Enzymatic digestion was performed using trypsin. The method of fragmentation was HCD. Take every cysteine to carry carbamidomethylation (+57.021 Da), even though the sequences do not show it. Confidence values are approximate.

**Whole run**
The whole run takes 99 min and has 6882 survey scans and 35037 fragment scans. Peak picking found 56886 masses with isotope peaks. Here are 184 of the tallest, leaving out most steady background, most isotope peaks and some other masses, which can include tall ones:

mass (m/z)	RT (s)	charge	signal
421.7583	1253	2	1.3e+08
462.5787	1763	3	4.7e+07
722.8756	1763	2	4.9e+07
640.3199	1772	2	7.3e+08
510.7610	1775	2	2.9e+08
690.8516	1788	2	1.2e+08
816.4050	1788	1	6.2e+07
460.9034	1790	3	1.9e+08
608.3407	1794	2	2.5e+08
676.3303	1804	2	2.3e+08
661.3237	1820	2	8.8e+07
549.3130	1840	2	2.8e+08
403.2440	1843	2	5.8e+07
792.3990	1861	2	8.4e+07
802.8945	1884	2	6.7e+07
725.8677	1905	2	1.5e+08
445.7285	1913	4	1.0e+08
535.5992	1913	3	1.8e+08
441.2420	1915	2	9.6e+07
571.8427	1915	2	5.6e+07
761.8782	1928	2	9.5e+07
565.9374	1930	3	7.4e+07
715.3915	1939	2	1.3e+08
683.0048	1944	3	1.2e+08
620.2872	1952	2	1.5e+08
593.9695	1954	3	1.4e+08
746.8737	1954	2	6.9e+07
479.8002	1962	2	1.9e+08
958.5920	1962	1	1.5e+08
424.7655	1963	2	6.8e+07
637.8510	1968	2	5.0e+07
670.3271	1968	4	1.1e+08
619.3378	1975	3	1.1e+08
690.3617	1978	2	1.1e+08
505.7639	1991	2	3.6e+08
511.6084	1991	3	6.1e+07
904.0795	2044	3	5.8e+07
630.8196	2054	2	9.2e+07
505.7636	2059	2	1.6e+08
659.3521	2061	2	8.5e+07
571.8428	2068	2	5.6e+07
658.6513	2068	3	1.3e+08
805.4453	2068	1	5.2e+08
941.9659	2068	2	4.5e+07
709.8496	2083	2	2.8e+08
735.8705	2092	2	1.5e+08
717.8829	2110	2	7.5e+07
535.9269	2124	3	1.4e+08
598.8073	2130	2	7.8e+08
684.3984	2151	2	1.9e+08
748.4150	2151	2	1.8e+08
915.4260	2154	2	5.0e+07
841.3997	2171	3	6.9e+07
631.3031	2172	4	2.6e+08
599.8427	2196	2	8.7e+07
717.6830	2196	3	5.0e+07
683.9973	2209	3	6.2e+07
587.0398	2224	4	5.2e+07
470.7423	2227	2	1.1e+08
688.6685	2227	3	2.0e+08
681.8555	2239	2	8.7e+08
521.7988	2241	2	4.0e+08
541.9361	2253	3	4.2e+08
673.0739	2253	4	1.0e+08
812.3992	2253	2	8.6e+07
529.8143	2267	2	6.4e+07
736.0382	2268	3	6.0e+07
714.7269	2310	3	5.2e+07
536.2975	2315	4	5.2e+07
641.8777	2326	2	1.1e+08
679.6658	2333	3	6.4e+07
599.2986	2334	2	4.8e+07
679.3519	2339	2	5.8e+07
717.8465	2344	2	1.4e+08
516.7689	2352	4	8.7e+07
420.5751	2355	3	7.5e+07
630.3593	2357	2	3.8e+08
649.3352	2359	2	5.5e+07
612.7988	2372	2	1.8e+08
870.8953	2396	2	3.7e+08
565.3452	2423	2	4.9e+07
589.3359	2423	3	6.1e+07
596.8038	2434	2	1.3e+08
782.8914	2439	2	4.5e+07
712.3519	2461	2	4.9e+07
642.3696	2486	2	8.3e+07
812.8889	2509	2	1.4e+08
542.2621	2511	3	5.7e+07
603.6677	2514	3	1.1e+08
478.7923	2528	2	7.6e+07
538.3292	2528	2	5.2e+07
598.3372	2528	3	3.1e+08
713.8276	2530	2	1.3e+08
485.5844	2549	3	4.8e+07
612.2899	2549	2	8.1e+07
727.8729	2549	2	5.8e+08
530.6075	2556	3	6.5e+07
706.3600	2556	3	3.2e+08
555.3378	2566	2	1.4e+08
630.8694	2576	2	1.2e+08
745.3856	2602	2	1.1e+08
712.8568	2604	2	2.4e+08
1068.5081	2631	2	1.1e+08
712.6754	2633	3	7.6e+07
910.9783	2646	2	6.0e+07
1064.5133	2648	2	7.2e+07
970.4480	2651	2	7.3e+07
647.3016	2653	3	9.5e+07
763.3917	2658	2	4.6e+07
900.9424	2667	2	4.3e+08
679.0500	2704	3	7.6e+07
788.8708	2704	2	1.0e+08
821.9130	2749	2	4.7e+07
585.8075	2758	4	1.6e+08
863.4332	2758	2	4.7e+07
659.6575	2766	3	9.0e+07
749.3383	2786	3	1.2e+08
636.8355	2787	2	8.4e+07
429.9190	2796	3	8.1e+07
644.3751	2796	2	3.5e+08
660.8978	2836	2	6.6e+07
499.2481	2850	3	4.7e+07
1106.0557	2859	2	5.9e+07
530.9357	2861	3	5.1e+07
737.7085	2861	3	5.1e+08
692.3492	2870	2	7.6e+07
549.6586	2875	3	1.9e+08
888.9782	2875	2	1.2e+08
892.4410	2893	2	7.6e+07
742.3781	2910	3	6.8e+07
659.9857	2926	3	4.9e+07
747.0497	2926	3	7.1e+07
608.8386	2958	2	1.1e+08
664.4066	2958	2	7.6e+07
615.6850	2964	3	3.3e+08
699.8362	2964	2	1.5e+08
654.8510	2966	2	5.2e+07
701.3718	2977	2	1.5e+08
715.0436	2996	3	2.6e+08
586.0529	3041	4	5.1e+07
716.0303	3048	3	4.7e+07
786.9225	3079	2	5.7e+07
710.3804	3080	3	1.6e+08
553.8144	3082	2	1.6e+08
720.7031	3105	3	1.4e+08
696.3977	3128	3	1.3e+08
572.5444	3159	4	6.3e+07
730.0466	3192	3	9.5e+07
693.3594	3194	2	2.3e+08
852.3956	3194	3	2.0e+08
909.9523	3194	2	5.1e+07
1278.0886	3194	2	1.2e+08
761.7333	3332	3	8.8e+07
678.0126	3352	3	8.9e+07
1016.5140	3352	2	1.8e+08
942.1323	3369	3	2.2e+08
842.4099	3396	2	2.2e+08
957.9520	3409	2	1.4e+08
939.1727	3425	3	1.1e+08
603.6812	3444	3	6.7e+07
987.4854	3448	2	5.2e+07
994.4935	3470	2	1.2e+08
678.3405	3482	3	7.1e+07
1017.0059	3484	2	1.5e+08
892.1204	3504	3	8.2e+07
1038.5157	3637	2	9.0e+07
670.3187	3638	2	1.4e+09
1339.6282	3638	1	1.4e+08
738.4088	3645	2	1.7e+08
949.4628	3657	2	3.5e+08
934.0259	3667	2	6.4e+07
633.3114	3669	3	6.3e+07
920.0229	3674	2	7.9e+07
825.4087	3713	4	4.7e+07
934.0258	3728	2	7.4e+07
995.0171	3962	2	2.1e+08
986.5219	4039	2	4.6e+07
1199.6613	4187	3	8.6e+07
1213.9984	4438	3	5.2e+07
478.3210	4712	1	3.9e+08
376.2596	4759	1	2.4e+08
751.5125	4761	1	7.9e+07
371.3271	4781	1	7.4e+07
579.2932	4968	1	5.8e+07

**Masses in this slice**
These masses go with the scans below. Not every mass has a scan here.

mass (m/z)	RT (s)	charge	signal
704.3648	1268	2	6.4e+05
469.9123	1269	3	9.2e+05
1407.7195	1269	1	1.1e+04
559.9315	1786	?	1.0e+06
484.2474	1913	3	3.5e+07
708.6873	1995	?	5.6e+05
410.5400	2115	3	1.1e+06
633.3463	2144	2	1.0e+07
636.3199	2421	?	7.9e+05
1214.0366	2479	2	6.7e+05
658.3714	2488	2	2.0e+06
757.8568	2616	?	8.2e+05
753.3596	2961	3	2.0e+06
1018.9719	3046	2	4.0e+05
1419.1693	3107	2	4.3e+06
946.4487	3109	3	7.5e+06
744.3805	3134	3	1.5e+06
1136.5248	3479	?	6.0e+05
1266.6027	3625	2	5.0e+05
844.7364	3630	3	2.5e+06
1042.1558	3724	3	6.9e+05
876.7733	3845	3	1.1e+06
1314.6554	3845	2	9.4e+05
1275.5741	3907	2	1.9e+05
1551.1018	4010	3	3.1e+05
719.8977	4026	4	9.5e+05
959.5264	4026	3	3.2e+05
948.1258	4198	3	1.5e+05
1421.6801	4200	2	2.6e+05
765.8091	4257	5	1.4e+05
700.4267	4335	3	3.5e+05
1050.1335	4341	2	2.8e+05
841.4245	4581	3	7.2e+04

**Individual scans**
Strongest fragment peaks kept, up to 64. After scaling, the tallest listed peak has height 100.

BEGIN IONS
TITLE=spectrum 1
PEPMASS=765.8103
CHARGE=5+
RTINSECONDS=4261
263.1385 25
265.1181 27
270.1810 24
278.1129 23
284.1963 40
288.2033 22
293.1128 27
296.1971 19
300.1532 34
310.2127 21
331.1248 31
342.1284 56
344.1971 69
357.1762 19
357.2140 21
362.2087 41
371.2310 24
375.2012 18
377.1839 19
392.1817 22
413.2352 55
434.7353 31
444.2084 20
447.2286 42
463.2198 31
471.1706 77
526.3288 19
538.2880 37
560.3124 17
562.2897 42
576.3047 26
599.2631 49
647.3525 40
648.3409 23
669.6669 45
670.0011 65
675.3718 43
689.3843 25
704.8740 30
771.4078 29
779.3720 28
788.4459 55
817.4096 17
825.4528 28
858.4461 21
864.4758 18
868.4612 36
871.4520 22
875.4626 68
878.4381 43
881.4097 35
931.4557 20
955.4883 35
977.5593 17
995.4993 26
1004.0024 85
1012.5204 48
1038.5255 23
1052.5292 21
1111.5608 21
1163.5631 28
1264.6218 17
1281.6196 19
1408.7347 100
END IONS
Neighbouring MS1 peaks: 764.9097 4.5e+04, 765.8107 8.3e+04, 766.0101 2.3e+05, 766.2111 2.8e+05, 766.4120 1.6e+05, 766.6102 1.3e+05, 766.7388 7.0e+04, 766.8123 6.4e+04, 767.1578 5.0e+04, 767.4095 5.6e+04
Fragment assignments:
ion	m/z
y11	1408.7347
y16^2	1004.0024
int(PDEE)	471.1706
int(FLT-H2O)	344.1971
y7	875.4626
y16^3+i	670.0011
int(PDE)	342.1284
b7	788.4459
int(PDEEK)	599.2631
y8	1012.5204
y16^3	669.6669
int(FLT)	362.2087
b3	284.1963
y4	538.2880
y15^2	955.4883
int(GLE)	300.1532
int(GLEY)	463.2198
int(SEN)	331.1248
y11^2	704.8740
y6-NH3	771.4078
y8-NH3	995.4993
b6	689.3843
int(EYV)	392.1817
y7-NH3	858.4461
y3-H2O	357.2140
int(ISEN)	444.2084
b5	526.3288
int(ENL)	357.1762
int(NLF)	375.2012
Interpretation: LIGLEYVISENLFLTLPDEEKPLWHSHLYEVK, probability 90%

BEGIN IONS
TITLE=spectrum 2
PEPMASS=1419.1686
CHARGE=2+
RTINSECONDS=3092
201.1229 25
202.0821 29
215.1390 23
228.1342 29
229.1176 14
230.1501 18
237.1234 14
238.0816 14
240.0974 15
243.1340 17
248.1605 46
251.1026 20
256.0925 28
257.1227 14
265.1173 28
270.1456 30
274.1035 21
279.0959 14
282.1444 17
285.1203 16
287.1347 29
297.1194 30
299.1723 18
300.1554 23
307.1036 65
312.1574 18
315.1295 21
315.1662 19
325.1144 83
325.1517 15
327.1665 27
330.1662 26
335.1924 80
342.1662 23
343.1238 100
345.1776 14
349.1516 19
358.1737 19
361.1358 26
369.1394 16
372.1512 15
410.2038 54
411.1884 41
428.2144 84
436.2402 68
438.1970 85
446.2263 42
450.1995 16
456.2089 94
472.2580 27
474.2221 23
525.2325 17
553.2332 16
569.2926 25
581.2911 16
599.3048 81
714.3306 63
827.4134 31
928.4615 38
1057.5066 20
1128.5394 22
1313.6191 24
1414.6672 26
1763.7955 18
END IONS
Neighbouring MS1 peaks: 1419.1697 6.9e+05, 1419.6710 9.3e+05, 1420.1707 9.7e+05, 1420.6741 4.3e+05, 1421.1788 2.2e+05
Fragment assignments:
ion	m/z
b4-H2O	343.1238
b5-H2O	456.2089
y5	599.3048
y3	335.1924
y4	436.2402
y6	714.3306
y2	248.1605
a5	446.2263
y8	928.4615
y7	827.4134
int(IN)	228.1342
int(NS)	202.0821
int(TGQ)	287.1347
int(YT)	265.1173
b3-H2O	256.0925
y13	1414.6672
b4	361.1358
int(TLD)	330.1662
int(SI)	201.1229
b6-H2O	569.2926
y12	1313.6191
int(TL)	215.1390
b5	474.2221
y10	1128.5394
b3	274.1035
y9	1057.5066
int(DY-CO)	251.1026
int(INS)	315.1662
int(NAY)	349.1516
int(TGQA)	358.1737
int(TLD-H2O)	312.1574
y2-H2O	230.1501
b18-NH3	1763.7955
y5-H2O	581.2911
int(NAYT)	450.1995
int(GQA)	257.1227
int(DY)	279.0959
int(YT-CO)	237.1234
int(LD)	229.1176
int(GSSI)	345.1776
Interpretation: EGSSIINSTSVNAYTGQAETLDYTSTK, probability 99%

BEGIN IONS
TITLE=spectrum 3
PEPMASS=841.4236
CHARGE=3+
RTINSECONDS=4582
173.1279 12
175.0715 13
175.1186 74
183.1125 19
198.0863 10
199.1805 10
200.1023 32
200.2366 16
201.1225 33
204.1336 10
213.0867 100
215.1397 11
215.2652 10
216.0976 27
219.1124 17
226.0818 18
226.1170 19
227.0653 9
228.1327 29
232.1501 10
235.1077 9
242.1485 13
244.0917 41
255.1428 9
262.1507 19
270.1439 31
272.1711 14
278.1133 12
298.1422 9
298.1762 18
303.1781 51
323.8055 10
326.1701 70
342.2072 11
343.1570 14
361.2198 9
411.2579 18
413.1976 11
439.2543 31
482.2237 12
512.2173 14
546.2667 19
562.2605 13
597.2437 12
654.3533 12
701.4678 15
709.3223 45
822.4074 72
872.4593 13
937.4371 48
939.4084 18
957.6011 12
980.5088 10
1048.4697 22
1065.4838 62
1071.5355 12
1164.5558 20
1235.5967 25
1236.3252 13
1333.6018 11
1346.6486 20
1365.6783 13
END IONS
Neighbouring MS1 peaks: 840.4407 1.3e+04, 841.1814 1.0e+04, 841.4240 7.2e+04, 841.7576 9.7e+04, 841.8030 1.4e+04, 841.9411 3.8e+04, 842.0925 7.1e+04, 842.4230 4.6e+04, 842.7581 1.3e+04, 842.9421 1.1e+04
Fragment assignments:
ion	m/z
y1	175.1186
y7	822.4074
int(IPD)	326.1701
y9	1065.4838
y3	303.1781
y8	937.4371
y6	709.3223
int(IPDI)	439.2543
b3-H2O	270.1439
y11	1235.5967
y9-NH3	1048.4697
y12-NH3	1346.6486
y10	1164.5558
y5	546.2667
int(SIP)	298.1762
b2	175.0715
b5-H2O	482.2237
b10-NH3	1071.5355
Interpretation: SSIPDILSQFAQAVQDLYNEGAR, probability 90%

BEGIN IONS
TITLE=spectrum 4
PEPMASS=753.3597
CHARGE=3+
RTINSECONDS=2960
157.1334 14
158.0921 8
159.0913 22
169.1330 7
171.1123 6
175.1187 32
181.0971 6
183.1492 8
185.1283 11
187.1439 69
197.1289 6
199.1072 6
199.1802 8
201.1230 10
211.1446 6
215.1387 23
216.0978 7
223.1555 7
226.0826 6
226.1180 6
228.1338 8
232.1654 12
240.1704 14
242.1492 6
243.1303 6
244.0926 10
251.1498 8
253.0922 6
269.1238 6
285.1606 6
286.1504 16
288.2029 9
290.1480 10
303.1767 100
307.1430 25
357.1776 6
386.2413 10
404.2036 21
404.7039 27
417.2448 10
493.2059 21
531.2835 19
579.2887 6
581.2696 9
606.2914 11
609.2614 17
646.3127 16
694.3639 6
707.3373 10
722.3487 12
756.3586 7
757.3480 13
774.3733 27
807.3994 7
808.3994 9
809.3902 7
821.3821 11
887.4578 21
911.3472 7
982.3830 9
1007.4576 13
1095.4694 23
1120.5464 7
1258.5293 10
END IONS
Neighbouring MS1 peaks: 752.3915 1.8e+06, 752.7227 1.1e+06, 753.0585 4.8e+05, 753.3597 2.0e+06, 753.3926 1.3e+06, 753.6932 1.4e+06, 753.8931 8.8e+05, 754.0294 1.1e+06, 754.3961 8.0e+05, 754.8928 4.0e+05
Fragment assignments:
ion	m/z
y2	303.1767
y1	175.1187
y6	774.3733
b11	1095.4694
y7	887.4578
y4	531.2835
b6	609.2614
y5	646.3127
y2-NH3	286.1504
a2	157.1334
y6-NH3	757.3480
b7	722.3487
b2	185.1283
int(LS)	201.1230
b12	1258.5293
int(QD)	244.0926
a6	581.2696
y1-NH3	158.0921
int(HL)	251.1498
int(QD-CO)	216.0978
int(HL-CO)	223.1555
y6-H2O	756.3586
b4	357.1776
b3	242.1492
int(DH)	253.0922
Interpretation: IAGDDHLSNGDYLIQDLDQR, probability 99%

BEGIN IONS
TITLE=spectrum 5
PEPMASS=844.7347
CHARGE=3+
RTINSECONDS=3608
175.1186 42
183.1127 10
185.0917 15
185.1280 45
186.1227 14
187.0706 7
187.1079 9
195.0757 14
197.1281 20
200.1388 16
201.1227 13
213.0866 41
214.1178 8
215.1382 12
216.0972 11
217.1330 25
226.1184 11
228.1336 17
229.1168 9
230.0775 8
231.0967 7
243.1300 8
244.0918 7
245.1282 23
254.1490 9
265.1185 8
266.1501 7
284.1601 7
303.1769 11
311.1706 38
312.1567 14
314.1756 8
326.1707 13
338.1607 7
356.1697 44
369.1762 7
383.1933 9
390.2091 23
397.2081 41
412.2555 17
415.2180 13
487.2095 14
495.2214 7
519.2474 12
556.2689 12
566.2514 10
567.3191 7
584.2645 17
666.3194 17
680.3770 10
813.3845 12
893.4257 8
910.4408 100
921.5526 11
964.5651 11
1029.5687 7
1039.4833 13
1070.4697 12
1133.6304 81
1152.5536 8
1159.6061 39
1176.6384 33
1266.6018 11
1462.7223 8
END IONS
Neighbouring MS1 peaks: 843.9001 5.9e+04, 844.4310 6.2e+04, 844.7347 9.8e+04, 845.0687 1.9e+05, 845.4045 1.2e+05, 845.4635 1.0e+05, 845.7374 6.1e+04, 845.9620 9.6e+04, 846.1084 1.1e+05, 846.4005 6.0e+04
Fragment assignments:
ion	m/z
y8	910.4408
b3	356.1697
y1	175.1186
int(PVN)	311.1706
y4	390.2091
b5	584.2645
y6	666.3194
b4	487.2095
y9	1039.4833
b11	1070.4697
a5	556.2689
y5	519.2474
y7	813.3845
b13	1266.6018
y3	303.1769
int(GSA)	216.0972
b5-H2O	566.2514
y13	1462.7223
b3-H2O	338.1607
int(PPSS)	369.1762
Interpretation: AFHMPPSSGSAPVNLEPFFESAGR, probability 99%

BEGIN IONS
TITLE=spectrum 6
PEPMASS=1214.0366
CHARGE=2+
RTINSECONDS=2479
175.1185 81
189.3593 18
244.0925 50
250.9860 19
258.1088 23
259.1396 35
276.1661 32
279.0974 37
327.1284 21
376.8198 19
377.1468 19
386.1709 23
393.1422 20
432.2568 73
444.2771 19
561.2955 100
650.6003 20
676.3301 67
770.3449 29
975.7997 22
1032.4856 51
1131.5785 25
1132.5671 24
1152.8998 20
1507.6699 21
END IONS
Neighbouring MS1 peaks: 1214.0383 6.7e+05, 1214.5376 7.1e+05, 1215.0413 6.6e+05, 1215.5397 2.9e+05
Fragment assignments:
ion	m/z
y5	561.2955
y1	175.1185
y4	432.2568
y6	676.3301
y10	1032.4856
int(DQ)	244.0925
y2-NH3	259.1396
y2	276.1661
y11	1131.5785
b3	258.1088
b4	386.1709
int(QM[+15.9949]T)	377.1468
Interpretation: AADQM[+15.9949]TGQTFNDVGALDDEGVTR, probability 90%

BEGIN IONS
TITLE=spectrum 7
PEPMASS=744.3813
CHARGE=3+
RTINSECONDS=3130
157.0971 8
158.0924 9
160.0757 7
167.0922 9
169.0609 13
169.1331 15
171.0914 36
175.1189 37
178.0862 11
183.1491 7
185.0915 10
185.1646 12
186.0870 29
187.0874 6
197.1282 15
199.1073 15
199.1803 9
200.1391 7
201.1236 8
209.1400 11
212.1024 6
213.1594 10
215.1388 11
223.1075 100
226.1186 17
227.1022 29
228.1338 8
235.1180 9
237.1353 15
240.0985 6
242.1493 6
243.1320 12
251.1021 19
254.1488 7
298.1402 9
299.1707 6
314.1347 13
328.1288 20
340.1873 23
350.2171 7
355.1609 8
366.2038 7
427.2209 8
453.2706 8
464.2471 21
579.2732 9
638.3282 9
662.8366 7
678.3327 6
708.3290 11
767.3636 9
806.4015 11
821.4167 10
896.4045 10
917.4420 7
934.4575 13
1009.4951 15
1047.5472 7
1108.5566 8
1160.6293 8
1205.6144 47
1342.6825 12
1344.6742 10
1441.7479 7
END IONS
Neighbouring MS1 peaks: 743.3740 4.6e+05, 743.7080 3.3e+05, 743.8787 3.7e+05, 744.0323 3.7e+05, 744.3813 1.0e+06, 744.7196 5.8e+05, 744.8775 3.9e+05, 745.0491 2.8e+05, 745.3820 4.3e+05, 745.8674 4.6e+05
Fragment assignments:
ion	m/z
a2	223.1075
y10	1205.6144
y1	175.1189
int(PEL)	340.1873
b2	251.1021
y8	1009.4951
int(SPE)	314.1347
y11	1342.6825
y7	896.4045
y5	638.3282
y6	767.3636
y1-NH3	158.0924
int(SPEL)	427.2209
int(PELI)	453.2706
y9	1108.5566
int(IVH)	350.2171
y12	1441.7479
y11-H2O^2	662.8366
Interpretation: SYSPELIVHPVLEESYNVR, probability 99%

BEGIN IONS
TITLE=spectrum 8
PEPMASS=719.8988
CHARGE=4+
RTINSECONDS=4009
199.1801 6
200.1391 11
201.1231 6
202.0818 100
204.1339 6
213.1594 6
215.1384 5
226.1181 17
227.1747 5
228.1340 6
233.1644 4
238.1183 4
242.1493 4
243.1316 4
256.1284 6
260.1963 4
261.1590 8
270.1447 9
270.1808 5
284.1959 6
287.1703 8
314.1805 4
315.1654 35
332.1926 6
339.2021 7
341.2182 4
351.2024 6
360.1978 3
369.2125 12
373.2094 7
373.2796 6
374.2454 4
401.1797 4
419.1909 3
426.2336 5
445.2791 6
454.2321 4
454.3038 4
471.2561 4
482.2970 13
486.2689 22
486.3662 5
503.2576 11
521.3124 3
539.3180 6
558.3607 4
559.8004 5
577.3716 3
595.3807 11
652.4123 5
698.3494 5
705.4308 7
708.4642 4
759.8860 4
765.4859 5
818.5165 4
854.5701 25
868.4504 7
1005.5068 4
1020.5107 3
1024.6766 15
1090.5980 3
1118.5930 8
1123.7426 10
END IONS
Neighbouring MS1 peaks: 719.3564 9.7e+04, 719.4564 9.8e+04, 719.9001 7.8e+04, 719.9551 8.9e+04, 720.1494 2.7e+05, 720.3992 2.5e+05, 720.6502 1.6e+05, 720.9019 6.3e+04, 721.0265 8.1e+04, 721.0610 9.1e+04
Fragment assignments:
ion	m/z
y3-NH3	315.1654
b4	486.2689
b9^2	503.2576
b10	1118.5930
b8	868.4504
int(PQL)	339.2021
y6	705.4308
y4	445.2791
y3	332.1926
y2	204.1339
int(SPQL)	426.2336
b10^2	559.8004
b6	698.3494
int(LIF)	374.2454
b14-H2O^2	759.8860
y7	818.5165
b9	1005.5068
y5	558.3607
y3-H2O	314.1805
int(PSFS)	419.1909
a10	1090.5980
Interpretation: RTIDPN[+0.9840]GLHLPSFSPSPQLIFIIQGK, probability 85%

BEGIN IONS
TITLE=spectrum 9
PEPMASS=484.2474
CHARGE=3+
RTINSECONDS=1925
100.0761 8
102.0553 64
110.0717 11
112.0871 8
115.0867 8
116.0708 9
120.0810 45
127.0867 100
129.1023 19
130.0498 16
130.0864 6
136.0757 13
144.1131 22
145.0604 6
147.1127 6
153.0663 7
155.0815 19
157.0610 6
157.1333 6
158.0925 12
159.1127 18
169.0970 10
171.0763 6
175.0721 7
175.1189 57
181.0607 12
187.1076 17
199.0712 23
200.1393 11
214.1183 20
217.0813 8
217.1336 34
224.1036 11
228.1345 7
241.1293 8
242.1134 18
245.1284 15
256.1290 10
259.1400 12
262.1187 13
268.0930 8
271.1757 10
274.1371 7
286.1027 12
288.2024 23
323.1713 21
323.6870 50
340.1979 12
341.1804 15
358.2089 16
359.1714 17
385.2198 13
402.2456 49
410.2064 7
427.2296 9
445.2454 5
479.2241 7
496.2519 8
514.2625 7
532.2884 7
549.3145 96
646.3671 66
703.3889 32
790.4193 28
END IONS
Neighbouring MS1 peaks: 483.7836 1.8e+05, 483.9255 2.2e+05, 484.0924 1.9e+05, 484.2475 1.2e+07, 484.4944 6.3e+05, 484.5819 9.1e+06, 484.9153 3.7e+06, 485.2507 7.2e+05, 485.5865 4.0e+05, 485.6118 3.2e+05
Fragment assignments:
ion	m/z
int(GP-CO)	127.0867
y4	549.3145
y5	646.3671
E immonium	102.0553
y1	175.1189
y5^2	323.6870
y3	402.2456
F immonium	120.0810
int(PF-CO)	217.1336
y6	703.3889
y7	790.4193
int(SE-H2O)	199.0712
y2	288.2024
a1	144.1131
b4-H2O^2	214.1183
int(GP)	155.0815
int(SV-CO)	159.1127
b2-NH3	242.1134
int(SV)	187.1076
int(PFN)	359.1714
b3	358.2089
int(PF)	245.1284
b3-NH3	341.1804
int(FN)	262.1187
y3-NH3	385.2198
b3-H2O	340.1979
y1-NH3	158.0925
b2	259.1400
int(NL-CO)	200.1393
int(SV-H2O)	169.0970
y2-NH3	271.1757
int(SVS-H2O)	256.1290
b4-H2O	427.2296
b2-H2O	241.1293
R-NH3 immonium	112.0871
int(SE)	217.0813
int(NL)	228.1345
b5-H2O	514.2625
int(SS)	175.0721
y4-NH3	532.2884
int(SVS)	274.1371
int(SG)	145.0604
int(SS-H2O)	157.0610
b4	445.2454
Interpretation: [+43.0058]-KSVSSESGPFNLR, probability 85%

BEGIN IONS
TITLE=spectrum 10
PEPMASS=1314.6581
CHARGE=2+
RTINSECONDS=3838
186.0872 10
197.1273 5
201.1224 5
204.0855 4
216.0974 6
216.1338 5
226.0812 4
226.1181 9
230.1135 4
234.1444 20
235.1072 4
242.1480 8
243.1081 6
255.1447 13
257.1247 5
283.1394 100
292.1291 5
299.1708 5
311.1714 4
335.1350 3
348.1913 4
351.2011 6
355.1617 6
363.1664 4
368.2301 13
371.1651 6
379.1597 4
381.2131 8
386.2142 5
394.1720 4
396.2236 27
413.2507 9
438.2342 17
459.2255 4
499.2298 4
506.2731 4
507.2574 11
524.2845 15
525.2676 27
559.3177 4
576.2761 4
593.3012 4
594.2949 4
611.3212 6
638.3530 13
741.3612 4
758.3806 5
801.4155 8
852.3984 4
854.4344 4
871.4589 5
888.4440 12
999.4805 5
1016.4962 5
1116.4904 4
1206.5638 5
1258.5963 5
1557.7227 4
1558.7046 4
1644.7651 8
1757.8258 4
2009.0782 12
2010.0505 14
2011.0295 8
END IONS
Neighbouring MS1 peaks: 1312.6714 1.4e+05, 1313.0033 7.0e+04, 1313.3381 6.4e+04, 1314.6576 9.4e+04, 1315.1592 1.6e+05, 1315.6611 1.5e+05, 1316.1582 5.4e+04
Fragment assignments:
ion	m/z
b3	283.1394
b4	396.2236
y5	525.2676
y2	234.1444
y4	438.2342
b5	524.2845
a3	255.1447
a4	368.2301
y6	638.3530
y8	888.4440
b5-NH3	507.2574
int(GQ)	186.0872
int(QL)	242.1480
y15	1644.7651
y3	381.2131
y7	801.4155
int(QNQ)	371.1651
b6	611.3212
int(QS)	216.0974
int(NQ)	243.1081
int(SGF)	292.1291
y2-H2O	216.1338
b7	758.3806
y11	1258.5963
y9-NH3	999.4805
int(QQ)	257.1247
int(LS)	201.1224
y9	1016.4962
int(GQL)	299.1708
b8	871.4589
b6-H2O	593.3012
b8-NH3	854.4344
int(SFL)	348.1913
b5-H2O	506.2731
y16	1757.8258
int(QSY)	379.1597
b7-NH3	741.3612
int(SF)	235.1072
int(QSF)	363.1664
b6-NH3	594.2949
y14	1557.7227
Interpretation: PGQLQSFLLSGNQNQQSYLSGFSK, probability 98%

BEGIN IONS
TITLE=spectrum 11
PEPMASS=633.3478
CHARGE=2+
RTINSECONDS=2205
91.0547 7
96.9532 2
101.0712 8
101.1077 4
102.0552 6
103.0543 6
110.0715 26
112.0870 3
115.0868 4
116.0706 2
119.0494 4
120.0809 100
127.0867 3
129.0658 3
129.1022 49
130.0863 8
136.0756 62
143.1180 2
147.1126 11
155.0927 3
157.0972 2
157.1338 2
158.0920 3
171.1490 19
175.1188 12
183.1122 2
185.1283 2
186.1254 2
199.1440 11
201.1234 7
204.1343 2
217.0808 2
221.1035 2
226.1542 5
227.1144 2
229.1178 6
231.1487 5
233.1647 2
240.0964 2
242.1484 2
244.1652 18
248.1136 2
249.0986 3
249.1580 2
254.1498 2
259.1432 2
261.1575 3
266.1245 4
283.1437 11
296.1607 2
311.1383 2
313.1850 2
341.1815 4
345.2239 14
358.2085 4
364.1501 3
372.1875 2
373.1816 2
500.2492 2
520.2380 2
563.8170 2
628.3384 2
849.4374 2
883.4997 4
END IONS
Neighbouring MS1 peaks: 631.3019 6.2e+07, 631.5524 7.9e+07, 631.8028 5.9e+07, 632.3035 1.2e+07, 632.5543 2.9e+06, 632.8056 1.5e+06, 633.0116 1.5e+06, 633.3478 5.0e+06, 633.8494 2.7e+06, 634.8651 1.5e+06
Fragment assignments:
ion	m/z
F immonium	120.0809
y1-H2O	129.1022
y2	244.1652
y1	147.1126
y1-NH3	130.0863
y2-H2O	226.1542
a1	101.1077
y3	358.2085
y3-NH3	341.1815
int(TDF)	364.1501
b2-NH3	259.1432
Interpretation: KFGVTDFINPK, probability 90%

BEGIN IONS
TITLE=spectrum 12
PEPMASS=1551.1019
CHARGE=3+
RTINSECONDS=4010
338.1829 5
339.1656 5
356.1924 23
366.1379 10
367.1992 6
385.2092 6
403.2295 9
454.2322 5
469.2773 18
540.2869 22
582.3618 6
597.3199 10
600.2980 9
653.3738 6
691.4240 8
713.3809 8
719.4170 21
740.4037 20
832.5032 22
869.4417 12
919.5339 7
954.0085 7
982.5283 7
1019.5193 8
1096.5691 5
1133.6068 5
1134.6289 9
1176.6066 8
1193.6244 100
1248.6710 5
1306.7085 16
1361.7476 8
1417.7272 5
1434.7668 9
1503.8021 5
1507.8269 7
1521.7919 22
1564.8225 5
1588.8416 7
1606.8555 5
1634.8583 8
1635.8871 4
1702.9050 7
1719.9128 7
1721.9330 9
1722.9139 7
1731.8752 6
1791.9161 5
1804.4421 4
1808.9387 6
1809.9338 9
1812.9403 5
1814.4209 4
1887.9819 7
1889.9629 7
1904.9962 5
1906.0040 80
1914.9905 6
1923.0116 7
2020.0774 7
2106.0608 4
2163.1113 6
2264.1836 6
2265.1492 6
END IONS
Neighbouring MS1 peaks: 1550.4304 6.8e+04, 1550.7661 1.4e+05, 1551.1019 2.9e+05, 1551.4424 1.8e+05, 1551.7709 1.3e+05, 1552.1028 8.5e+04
Fragment assignments: -
Interpretation: unknown

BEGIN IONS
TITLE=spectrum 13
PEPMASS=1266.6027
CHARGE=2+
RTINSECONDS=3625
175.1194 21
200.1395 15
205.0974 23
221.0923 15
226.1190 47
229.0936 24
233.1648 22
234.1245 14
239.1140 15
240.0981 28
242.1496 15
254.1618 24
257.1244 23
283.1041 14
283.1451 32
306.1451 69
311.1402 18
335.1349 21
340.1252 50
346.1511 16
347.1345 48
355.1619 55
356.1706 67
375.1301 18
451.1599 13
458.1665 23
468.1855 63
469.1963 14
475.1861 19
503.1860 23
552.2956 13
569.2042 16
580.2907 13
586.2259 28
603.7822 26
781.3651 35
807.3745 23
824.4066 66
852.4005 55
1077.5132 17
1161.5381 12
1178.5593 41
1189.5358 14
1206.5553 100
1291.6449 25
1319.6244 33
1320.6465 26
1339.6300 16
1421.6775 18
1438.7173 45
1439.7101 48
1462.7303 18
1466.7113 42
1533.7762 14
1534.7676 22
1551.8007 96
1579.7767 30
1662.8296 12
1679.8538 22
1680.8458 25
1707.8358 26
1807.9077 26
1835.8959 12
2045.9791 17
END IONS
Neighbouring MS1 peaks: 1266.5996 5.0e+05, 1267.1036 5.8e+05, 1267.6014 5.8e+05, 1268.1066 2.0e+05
Same neutral mass as scan 5, at another charge and at about the same time. The peaks in common include that scan's b3, y1 and y13.
Fragment assignments:
ion	m/z
b3	356.1706
y14+i	1534.7676
y1	175.1194
y13	1462.7303
y20	2045.9791
b4-H2O	469.1963
y14	1533.7762
Interpretation: AFHMPPSSGSAPVNLEPFFESAGR, probability 60%

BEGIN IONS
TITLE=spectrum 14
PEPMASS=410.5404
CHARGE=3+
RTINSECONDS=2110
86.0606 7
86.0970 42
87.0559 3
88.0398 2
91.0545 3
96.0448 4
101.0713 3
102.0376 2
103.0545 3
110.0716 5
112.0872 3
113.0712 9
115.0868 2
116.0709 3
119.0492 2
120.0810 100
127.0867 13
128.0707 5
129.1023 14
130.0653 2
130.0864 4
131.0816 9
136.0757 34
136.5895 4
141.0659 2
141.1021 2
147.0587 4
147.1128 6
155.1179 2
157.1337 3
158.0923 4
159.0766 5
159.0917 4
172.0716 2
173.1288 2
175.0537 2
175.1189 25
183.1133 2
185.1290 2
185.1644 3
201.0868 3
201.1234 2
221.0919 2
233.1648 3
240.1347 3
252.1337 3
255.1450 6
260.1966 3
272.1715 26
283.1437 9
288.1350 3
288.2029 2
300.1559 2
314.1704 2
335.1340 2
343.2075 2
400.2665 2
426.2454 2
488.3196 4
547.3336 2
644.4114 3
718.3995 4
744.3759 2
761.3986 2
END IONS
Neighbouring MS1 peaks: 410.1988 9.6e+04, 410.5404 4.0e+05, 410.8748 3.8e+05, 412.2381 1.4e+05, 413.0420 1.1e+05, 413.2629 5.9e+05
Fragment assignments: -
Interpretation: no confident match

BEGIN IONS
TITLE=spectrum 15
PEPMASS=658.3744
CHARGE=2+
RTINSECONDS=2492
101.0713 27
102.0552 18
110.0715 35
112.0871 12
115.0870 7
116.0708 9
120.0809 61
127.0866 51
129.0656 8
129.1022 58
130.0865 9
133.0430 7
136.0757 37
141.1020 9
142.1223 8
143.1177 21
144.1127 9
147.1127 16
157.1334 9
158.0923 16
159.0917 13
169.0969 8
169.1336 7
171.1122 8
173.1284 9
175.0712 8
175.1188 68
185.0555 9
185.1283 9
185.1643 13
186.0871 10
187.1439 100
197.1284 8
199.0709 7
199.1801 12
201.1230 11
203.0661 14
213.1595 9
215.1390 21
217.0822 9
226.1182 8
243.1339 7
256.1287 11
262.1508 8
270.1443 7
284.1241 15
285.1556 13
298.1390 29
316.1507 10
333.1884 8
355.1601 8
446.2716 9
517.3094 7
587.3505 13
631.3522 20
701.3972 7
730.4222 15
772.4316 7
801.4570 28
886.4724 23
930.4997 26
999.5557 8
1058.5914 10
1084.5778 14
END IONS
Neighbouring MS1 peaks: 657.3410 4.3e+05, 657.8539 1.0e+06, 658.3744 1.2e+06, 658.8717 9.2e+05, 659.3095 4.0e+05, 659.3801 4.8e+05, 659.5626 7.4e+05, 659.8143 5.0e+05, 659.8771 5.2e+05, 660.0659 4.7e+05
Fragment assignments:
ion	m/z
a2	187.1439
y1	175.1188
y8	801.4570
y9	930.4997
b2	215.1390
y6	631.3522
E immonium	102.0552
y1-NH3	158.0923
y7	730.4222
y10-NH3	1084.5778
int(AVN)	285.1556
R-NH3 immonium	112.0871
y4	446.2716
y3	333.1884
b2-H2O	197.1284
y2	262.1508
y5	517.3094
Interpretation: TIK[+43.0058]EAVNALASR, probability 90%

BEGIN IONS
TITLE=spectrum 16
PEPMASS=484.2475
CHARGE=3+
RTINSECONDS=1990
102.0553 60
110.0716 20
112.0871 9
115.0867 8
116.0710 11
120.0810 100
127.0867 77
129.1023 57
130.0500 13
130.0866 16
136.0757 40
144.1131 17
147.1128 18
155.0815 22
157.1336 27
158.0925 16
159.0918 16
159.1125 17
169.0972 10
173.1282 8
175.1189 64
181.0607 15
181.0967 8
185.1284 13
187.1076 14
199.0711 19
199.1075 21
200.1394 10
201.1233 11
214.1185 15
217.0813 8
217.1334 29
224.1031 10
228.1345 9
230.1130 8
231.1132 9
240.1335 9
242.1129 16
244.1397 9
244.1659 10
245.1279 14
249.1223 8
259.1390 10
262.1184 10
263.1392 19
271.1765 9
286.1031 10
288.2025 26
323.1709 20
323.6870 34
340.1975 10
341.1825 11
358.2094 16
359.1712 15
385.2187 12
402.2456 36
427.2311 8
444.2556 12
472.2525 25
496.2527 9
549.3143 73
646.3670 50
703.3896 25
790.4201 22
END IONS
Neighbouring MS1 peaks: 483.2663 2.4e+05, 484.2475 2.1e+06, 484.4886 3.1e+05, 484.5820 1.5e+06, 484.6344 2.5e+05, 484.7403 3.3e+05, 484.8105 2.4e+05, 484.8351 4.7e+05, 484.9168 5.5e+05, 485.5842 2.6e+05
The same precursor as scan 9. Shared peaks include that scan's y1, y2, y3, y4, y5, y5^2, y6 and y7.
Fragment assignments:
ion	m/z
F immonium	120.0810
int(GP-CO)	127.0867
y4	549.3143
y1	175.1189
E immonium	102.0553
y5	646.3670
y3	402.2456
y5^2	323.6870
int(PF-CO)	217.1334
y2	288.2025
int(PFNL)	472.2525
y6	703.3896
int(GP)	155.0815
y7	790.4201
int(SE-H2O)	199.0711
a1	144.1131
int(SV-CO)	159.1125
b2-NH3	242.1129
y1-NH3	158.0925
b3	358.2094
int(PFN)	359.1712
b4-H2O^2	214.1185
int(PF)	245.1279
int(SV)	187.1076
y3-NH3	385.2187
b3-NH3	341.1825
b2	259.1390
int(SV-H2O)	169.0972
int(NL-CO)	200.1394
int(FN)	262.1184
b3-H2O	340.1975
R-NH3 immonium	112.0871
int(NL)	228.1345
y2-NH3	271.1765
b4-H2O	427.2311
int(SE)	217.0813
Interpretation: [+43.0058]-KSVSSESGPFNLR, probability 65%; K[+43.0058]SVSSESGPFNLR, probability 20%

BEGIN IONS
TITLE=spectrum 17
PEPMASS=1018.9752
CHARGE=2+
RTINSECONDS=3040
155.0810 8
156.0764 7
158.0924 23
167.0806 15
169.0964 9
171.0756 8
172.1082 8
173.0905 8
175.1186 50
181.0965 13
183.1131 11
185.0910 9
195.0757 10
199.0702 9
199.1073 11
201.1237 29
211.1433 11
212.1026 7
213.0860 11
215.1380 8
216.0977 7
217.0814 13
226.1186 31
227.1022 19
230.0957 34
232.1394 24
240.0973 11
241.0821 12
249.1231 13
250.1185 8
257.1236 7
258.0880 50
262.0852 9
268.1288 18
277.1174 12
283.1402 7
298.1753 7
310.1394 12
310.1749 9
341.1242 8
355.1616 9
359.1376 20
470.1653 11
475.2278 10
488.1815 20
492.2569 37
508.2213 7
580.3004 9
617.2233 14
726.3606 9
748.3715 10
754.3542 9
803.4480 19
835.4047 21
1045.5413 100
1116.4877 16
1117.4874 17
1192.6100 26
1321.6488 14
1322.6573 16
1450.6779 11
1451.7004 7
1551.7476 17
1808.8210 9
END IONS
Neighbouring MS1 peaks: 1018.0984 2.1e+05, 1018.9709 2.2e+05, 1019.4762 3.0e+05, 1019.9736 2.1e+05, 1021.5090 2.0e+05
Fragment assignments:
ion	m/z
y10	1045.5413
y1	175.1186
y4	492.2569
a2	201.1237
y11	1192.6100
y2	232.1394
y1-NH3	158.0924
y8	835.4047
int(PCT)	359.1376
int(PCTE)	488.1815
y14	1551.7476
y12+i	1322.6573
int(PCTEE)	617.2233
y12	1321.6488
y7	748.3715
y4-NH3	475.2278
y16	1808.8210
int(PCT-H2O)	341.1242
a3	298.1753
int(ANP)	283.1402
int(AAN)	257.1236
Interpretation: EVPCTEEFPLSAANPYGR, probability 99%

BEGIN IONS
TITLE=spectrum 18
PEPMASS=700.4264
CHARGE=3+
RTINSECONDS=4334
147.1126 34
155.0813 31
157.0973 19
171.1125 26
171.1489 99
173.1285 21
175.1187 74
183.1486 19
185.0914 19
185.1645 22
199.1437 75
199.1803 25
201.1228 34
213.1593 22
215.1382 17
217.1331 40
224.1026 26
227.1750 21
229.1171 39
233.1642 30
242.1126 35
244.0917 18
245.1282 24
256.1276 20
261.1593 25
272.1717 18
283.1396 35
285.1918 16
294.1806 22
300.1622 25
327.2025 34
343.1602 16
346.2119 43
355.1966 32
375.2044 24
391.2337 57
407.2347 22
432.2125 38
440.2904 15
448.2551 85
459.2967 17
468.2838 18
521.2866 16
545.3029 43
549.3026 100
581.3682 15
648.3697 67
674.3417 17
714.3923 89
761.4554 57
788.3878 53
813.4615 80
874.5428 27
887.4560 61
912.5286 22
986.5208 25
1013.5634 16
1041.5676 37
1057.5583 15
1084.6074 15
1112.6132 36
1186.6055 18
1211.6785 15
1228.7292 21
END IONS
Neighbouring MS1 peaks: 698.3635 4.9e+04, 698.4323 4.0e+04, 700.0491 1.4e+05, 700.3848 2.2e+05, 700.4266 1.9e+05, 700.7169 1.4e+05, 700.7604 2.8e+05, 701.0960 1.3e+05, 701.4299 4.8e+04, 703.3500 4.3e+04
Fragment assignments:
ion	m/z
y5	549.3026
a2	171.1489
y4	448.2551
b2	199.1437
y6	648.3697
y7	761.4554
y3	391.2337
b3	346.2119
int(PSG)	242.1126
y1	147.1126
int(LPSG)	355.1966
y8	874.5428
int(PSG-H2O)	224.1026
y2	294.1806
y12	1228.7292
int(TGP)	256.1276
int(PSGLL)	468.2838
b4	459.2967
int(PSGLLL)	581.3682
Interpretation: VVFLK[+43.0058]QLPSGLLLVTGPFK, probability 90%

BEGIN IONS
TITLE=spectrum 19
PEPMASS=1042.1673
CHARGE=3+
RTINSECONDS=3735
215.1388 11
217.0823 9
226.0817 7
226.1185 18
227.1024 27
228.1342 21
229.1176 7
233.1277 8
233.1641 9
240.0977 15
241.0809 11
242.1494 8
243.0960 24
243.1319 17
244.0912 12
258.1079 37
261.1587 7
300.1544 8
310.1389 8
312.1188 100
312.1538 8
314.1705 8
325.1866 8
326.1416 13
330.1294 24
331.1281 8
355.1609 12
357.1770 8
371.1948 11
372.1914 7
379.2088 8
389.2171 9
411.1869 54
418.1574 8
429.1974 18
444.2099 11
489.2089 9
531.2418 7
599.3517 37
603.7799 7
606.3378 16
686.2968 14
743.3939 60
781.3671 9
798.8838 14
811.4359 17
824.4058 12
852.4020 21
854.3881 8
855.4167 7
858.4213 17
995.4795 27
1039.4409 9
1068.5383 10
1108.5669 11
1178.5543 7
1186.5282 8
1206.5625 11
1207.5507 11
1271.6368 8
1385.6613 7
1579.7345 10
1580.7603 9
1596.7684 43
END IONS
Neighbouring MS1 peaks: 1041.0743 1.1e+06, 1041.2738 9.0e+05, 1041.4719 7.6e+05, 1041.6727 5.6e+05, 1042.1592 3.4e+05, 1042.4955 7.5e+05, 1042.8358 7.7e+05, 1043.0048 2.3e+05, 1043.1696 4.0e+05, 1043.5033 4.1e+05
Fragment assignments:
ion	m/z
y6	599.3517
y8	811.4359
y11	1068.5383
y4	389.2171
b9	1039.4409
b2	217.0823
b10	1186.5282
y4-NH3	372.1914
Interpretation: ESDEHVGWVFPESNTEVLGAEPDPLNGAK via the M+1 peak, probability 55%

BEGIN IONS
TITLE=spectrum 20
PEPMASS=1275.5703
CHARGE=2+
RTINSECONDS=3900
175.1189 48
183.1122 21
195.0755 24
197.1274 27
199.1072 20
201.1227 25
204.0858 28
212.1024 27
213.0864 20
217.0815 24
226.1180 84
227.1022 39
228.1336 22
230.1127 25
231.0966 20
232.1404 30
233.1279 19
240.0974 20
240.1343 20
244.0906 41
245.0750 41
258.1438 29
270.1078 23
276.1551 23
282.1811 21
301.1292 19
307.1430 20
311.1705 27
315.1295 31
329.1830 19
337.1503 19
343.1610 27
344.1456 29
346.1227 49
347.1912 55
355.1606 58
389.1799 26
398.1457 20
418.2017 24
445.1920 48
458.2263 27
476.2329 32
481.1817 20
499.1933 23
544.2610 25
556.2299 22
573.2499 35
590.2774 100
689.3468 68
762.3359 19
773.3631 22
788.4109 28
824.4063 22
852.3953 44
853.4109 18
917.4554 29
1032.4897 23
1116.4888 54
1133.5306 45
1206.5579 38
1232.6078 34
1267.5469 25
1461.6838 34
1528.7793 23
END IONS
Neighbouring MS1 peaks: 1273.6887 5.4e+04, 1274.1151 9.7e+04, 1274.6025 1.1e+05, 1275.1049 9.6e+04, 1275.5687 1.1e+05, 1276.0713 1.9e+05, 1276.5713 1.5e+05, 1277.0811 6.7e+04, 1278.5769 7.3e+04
Fragment assignments:
ion	m/z
y5	590.2774
y6	689.3468
y3	347.1912
y10-NH3	1116.4888
int(ETD)	346.1227
int(TDEV)	445.1920
y10	1133.5306
y5-NH3	573.2499
y11	1232.6078
y13	1461.6838
y4	476.2329
int(NEA)	315.1295
y2-H2O	258.1438
int(DEV)	344.1456
y8	917.4554
y7	788.4109
int(VNE)	343.1610
y4-H2O	458.2263
b5-NH3	499.1933
y9	1032.4897
y2	276.1551
b4-NH3	398.1457
y3-H2O	329.1830
Interpretation: GNWGTETDEVTQVTDEVVNEAEK, probability 90%

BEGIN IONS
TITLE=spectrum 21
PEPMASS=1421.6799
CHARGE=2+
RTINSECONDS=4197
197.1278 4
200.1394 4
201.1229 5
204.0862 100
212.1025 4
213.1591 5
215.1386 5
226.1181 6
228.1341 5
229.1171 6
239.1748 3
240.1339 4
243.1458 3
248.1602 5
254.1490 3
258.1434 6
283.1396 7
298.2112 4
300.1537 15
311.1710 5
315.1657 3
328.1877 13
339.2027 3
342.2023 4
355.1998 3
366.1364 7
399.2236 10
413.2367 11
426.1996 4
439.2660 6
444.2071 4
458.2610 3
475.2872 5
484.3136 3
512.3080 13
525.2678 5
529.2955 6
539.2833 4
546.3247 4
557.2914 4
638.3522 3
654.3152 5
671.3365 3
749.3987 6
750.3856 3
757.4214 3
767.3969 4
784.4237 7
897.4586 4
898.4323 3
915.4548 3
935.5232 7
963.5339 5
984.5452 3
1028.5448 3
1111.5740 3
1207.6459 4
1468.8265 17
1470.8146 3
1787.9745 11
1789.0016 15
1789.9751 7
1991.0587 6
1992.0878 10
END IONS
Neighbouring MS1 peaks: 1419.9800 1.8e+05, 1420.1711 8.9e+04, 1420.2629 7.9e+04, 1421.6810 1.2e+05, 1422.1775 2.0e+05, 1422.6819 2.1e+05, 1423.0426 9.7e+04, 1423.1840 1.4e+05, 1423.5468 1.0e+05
Fragment assignments:
ion	m/z
oxonium HexNAc	204.0862
int(GLE)	300.1537
int(LEGL)	413.2367
Y0	1787.9745
oxonium HexHexNAc	366.1364
b8	784.4237
b3	258.1434
y5-NH3	529.2955
Y1	1991.0587
y4	475.2872
y2	248.1602
b7-NH3	654.3152
int(LN)	228.1341
int(LT)	215.1386
b8-NH3	767.3969
b6	557.2914
int(LT-H2O)	197.1278
b6-H2O	539.2833
y5	546.3247
b5	444.2071
b5-H2O	426.1996
b9-H2O	897.4586
b3-H2O	240.1339
int(LN-CO)	200.1394
b9-NH3	898.4323
b9	915.4548
y14-NH3^2	757.4214
b11-H2O	1111.5740
y4-NH3	458.2610
b7	671.3365
b10	1028.5448
Interpretation: SGLEGLNLMLTLAN[+1054.3700]ITK, probability 90%

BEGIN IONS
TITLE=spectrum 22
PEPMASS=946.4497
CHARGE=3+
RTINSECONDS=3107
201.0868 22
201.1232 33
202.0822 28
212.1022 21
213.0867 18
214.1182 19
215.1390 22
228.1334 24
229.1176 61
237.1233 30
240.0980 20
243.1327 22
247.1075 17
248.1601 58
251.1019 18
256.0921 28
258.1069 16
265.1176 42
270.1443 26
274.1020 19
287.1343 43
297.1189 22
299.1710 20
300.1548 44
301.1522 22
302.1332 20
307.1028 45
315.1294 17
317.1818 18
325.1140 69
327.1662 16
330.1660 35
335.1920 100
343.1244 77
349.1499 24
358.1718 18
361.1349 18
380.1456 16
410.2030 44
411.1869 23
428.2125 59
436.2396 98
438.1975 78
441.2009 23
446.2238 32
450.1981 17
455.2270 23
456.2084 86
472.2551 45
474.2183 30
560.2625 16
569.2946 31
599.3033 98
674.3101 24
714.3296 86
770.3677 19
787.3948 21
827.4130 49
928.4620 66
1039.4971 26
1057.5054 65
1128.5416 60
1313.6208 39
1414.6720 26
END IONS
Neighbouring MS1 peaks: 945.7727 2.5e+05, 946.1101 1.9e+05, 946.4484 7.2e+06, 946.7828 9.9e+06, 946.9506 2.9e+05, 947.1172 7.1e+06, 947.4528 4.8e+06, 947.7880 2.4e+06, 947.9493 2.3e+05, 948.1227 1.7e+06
The same neutral mass as scan 2, at another charge and at about the same time. Shared peaks include that scan's y5, y6, y7, y8, y9, y10, y12 and y13.
Fragment assignments:
ion	m/z
y3	335.1920
y4	436.2396
y5	599.3033
b5-H2O	456.2084
y6	714.3296
b4-H2O	343.1244
y8	928.4620
y9	1057.5054
int(LD)	229.1176
y10	1128.5416
y2	248.1601
y7	827.4130
y5^2	300.1548
int(TGQ)	287.1343
int(YT)	265.1176
y12	1313.6208
int(TLD)	330.1660
int(SI)	201.1232
a5	446.2238
b6-H2O	569.2946
int(YT-CO)	237.1233
b5	474.2183
b3-H2O	256.0921
int(NS)	202.0822
y9-H2O	1039.4971
y13	1414.6720
int(IN)	228.1334
int(NAY)	349.1499
int(TL)	215.1390
int(SVN)	301.1522
int(AE)	201.0868
int(AET)	302.1332
b3	274.1020
int(VN)	214.1182
b8-H2O	770.3677
int(TGQA)	358.1718
b4	361.1349
y3-H2O	317.1818
int(NAYT)	450.1981
int(YT-H2O)	247.1075
int(DYT)	380.1456
Interpretation: EGSSIINSTSVNAYTGQAETLDYTSTK, probability 99%

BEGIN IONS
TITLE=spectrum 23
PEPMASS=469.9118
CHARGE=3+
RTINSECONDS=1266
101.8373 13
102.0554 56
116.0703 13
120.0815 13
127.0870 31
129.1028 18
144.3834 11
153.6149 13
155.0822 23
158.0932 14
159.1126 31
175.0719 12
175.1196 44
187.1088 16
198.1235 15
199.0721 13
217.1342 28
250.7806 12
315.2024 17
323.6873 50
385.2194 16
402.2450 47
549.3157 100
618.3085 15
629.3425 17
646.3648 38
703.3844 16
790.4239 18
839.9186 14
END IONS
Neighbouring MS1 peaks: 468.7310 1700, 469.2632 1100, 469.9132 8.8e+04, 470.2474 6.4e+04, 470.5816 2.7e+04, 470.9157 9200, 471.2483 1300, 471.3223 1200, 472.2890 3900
Compared with scan 9, the neutral mass is about 43.01 Da lighter. Recurring here: that scan's y1, y3, y4, y5, y5^2, y6 and y7. Shifted by that mass: that scan's b3 to 315.2024.
Fragment assignments:
ion	m/z
y4	549.3157
E immonium	102.0554
y5^2	323.6873
y3	402.2450
y1	175.1196
y5	646.3648
int(GP-CO)	127.0870
int(SV-CO)	159.1126
int(GP)	155.0822
y7	790.4239
b3	315.2024
y5-NH3	629.3425
int(SV)	187.1088
y3-NH3	385.2194
y6	703.3844
b2-H2O	198.1235
b6	618.3085
y1-NH3	158.0932
F immonium	120.0815
int(SS)	175.0719
Interpretation: KSVSSESGPFNLR, probability 99%

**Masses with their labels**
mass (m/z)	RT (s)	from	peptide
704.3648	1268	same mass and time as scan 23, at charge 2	KSVSSESGPFNLR
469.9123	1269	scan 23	KSVSSESGPFNLR
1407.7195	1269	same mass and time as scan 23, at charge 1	KSVSSESGPFNLR
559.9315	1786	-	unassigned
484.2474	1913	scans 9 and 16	[+43.0058]-KSVSSESGPFNLR
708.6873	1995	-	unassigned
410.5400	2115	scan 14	unassigned
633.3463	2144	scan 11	KFGVTDFINPK
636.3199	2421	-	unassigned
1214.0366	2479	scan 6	AADQM[+15.9949]TGQTFNDVGALDDEGVTR
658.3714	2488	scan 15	TIK[+43.0058]EAVNALASR
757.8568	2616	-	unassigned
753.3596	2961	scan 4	IAGDDHLSNGDYLIQDLDQR
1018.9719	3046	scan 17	EVPCTEEFPLSAANPYGR
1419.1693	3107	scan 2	EGSSIINSTSVNAYTGQAETLDYTSTK
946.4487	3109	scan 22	EGSSIINSTSVNAYTGQAETLDYTSTK
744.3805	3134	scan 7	SYSPELIVHPVLEESYNVR
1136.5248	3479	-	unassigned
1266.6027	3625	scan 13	AFHMPPSSGSAPVNLEPFFESAGR (uncertain)
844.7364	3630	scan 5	AFHMPPSSGSAPVNLEPFFESAGR
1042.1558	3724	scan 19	ESDEHVGWVFPESNTEVLGAEPDPLNGAK via the M+1 peak (uncertain)
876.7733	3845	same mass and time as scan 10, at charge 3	PGQLQSFLLSGNQNQQSYLSGFSK
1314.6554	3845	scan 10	PGQLQSFLLSGNQNQQSYLSGFSK
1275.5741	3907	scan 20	GNWGTETDEVTQVTDEVVNEAEK
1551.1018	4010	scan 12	unassigned
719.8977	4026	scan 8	RTIDPN[+0.9840]GLHLPSFSPSPQLIFIIQGK
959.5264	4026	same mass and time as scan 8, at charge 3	RTIDPN[+0.9840]GLHLPSFSPSPQLIFIIQGK
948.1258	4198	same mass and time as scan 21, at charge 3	SGLEGLNLMLTLAN[+1054.3700]ITK
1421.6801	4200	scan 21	SGLEGLNLMLTLAN[+1054.3700]ITK
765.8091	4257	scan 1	LIGLEYVISENLFLTLPDEEKPLWHSHLYEVK
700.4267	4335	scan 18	VVFLK[+43.0058]QLPSGLLLVTGPFK
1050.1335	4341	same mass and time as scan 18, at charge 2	VVFLK[+43.0058]QLPSGLLLVTGPFK
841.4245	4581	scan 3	SSIPDILSQFAQAVQDLYNEGAR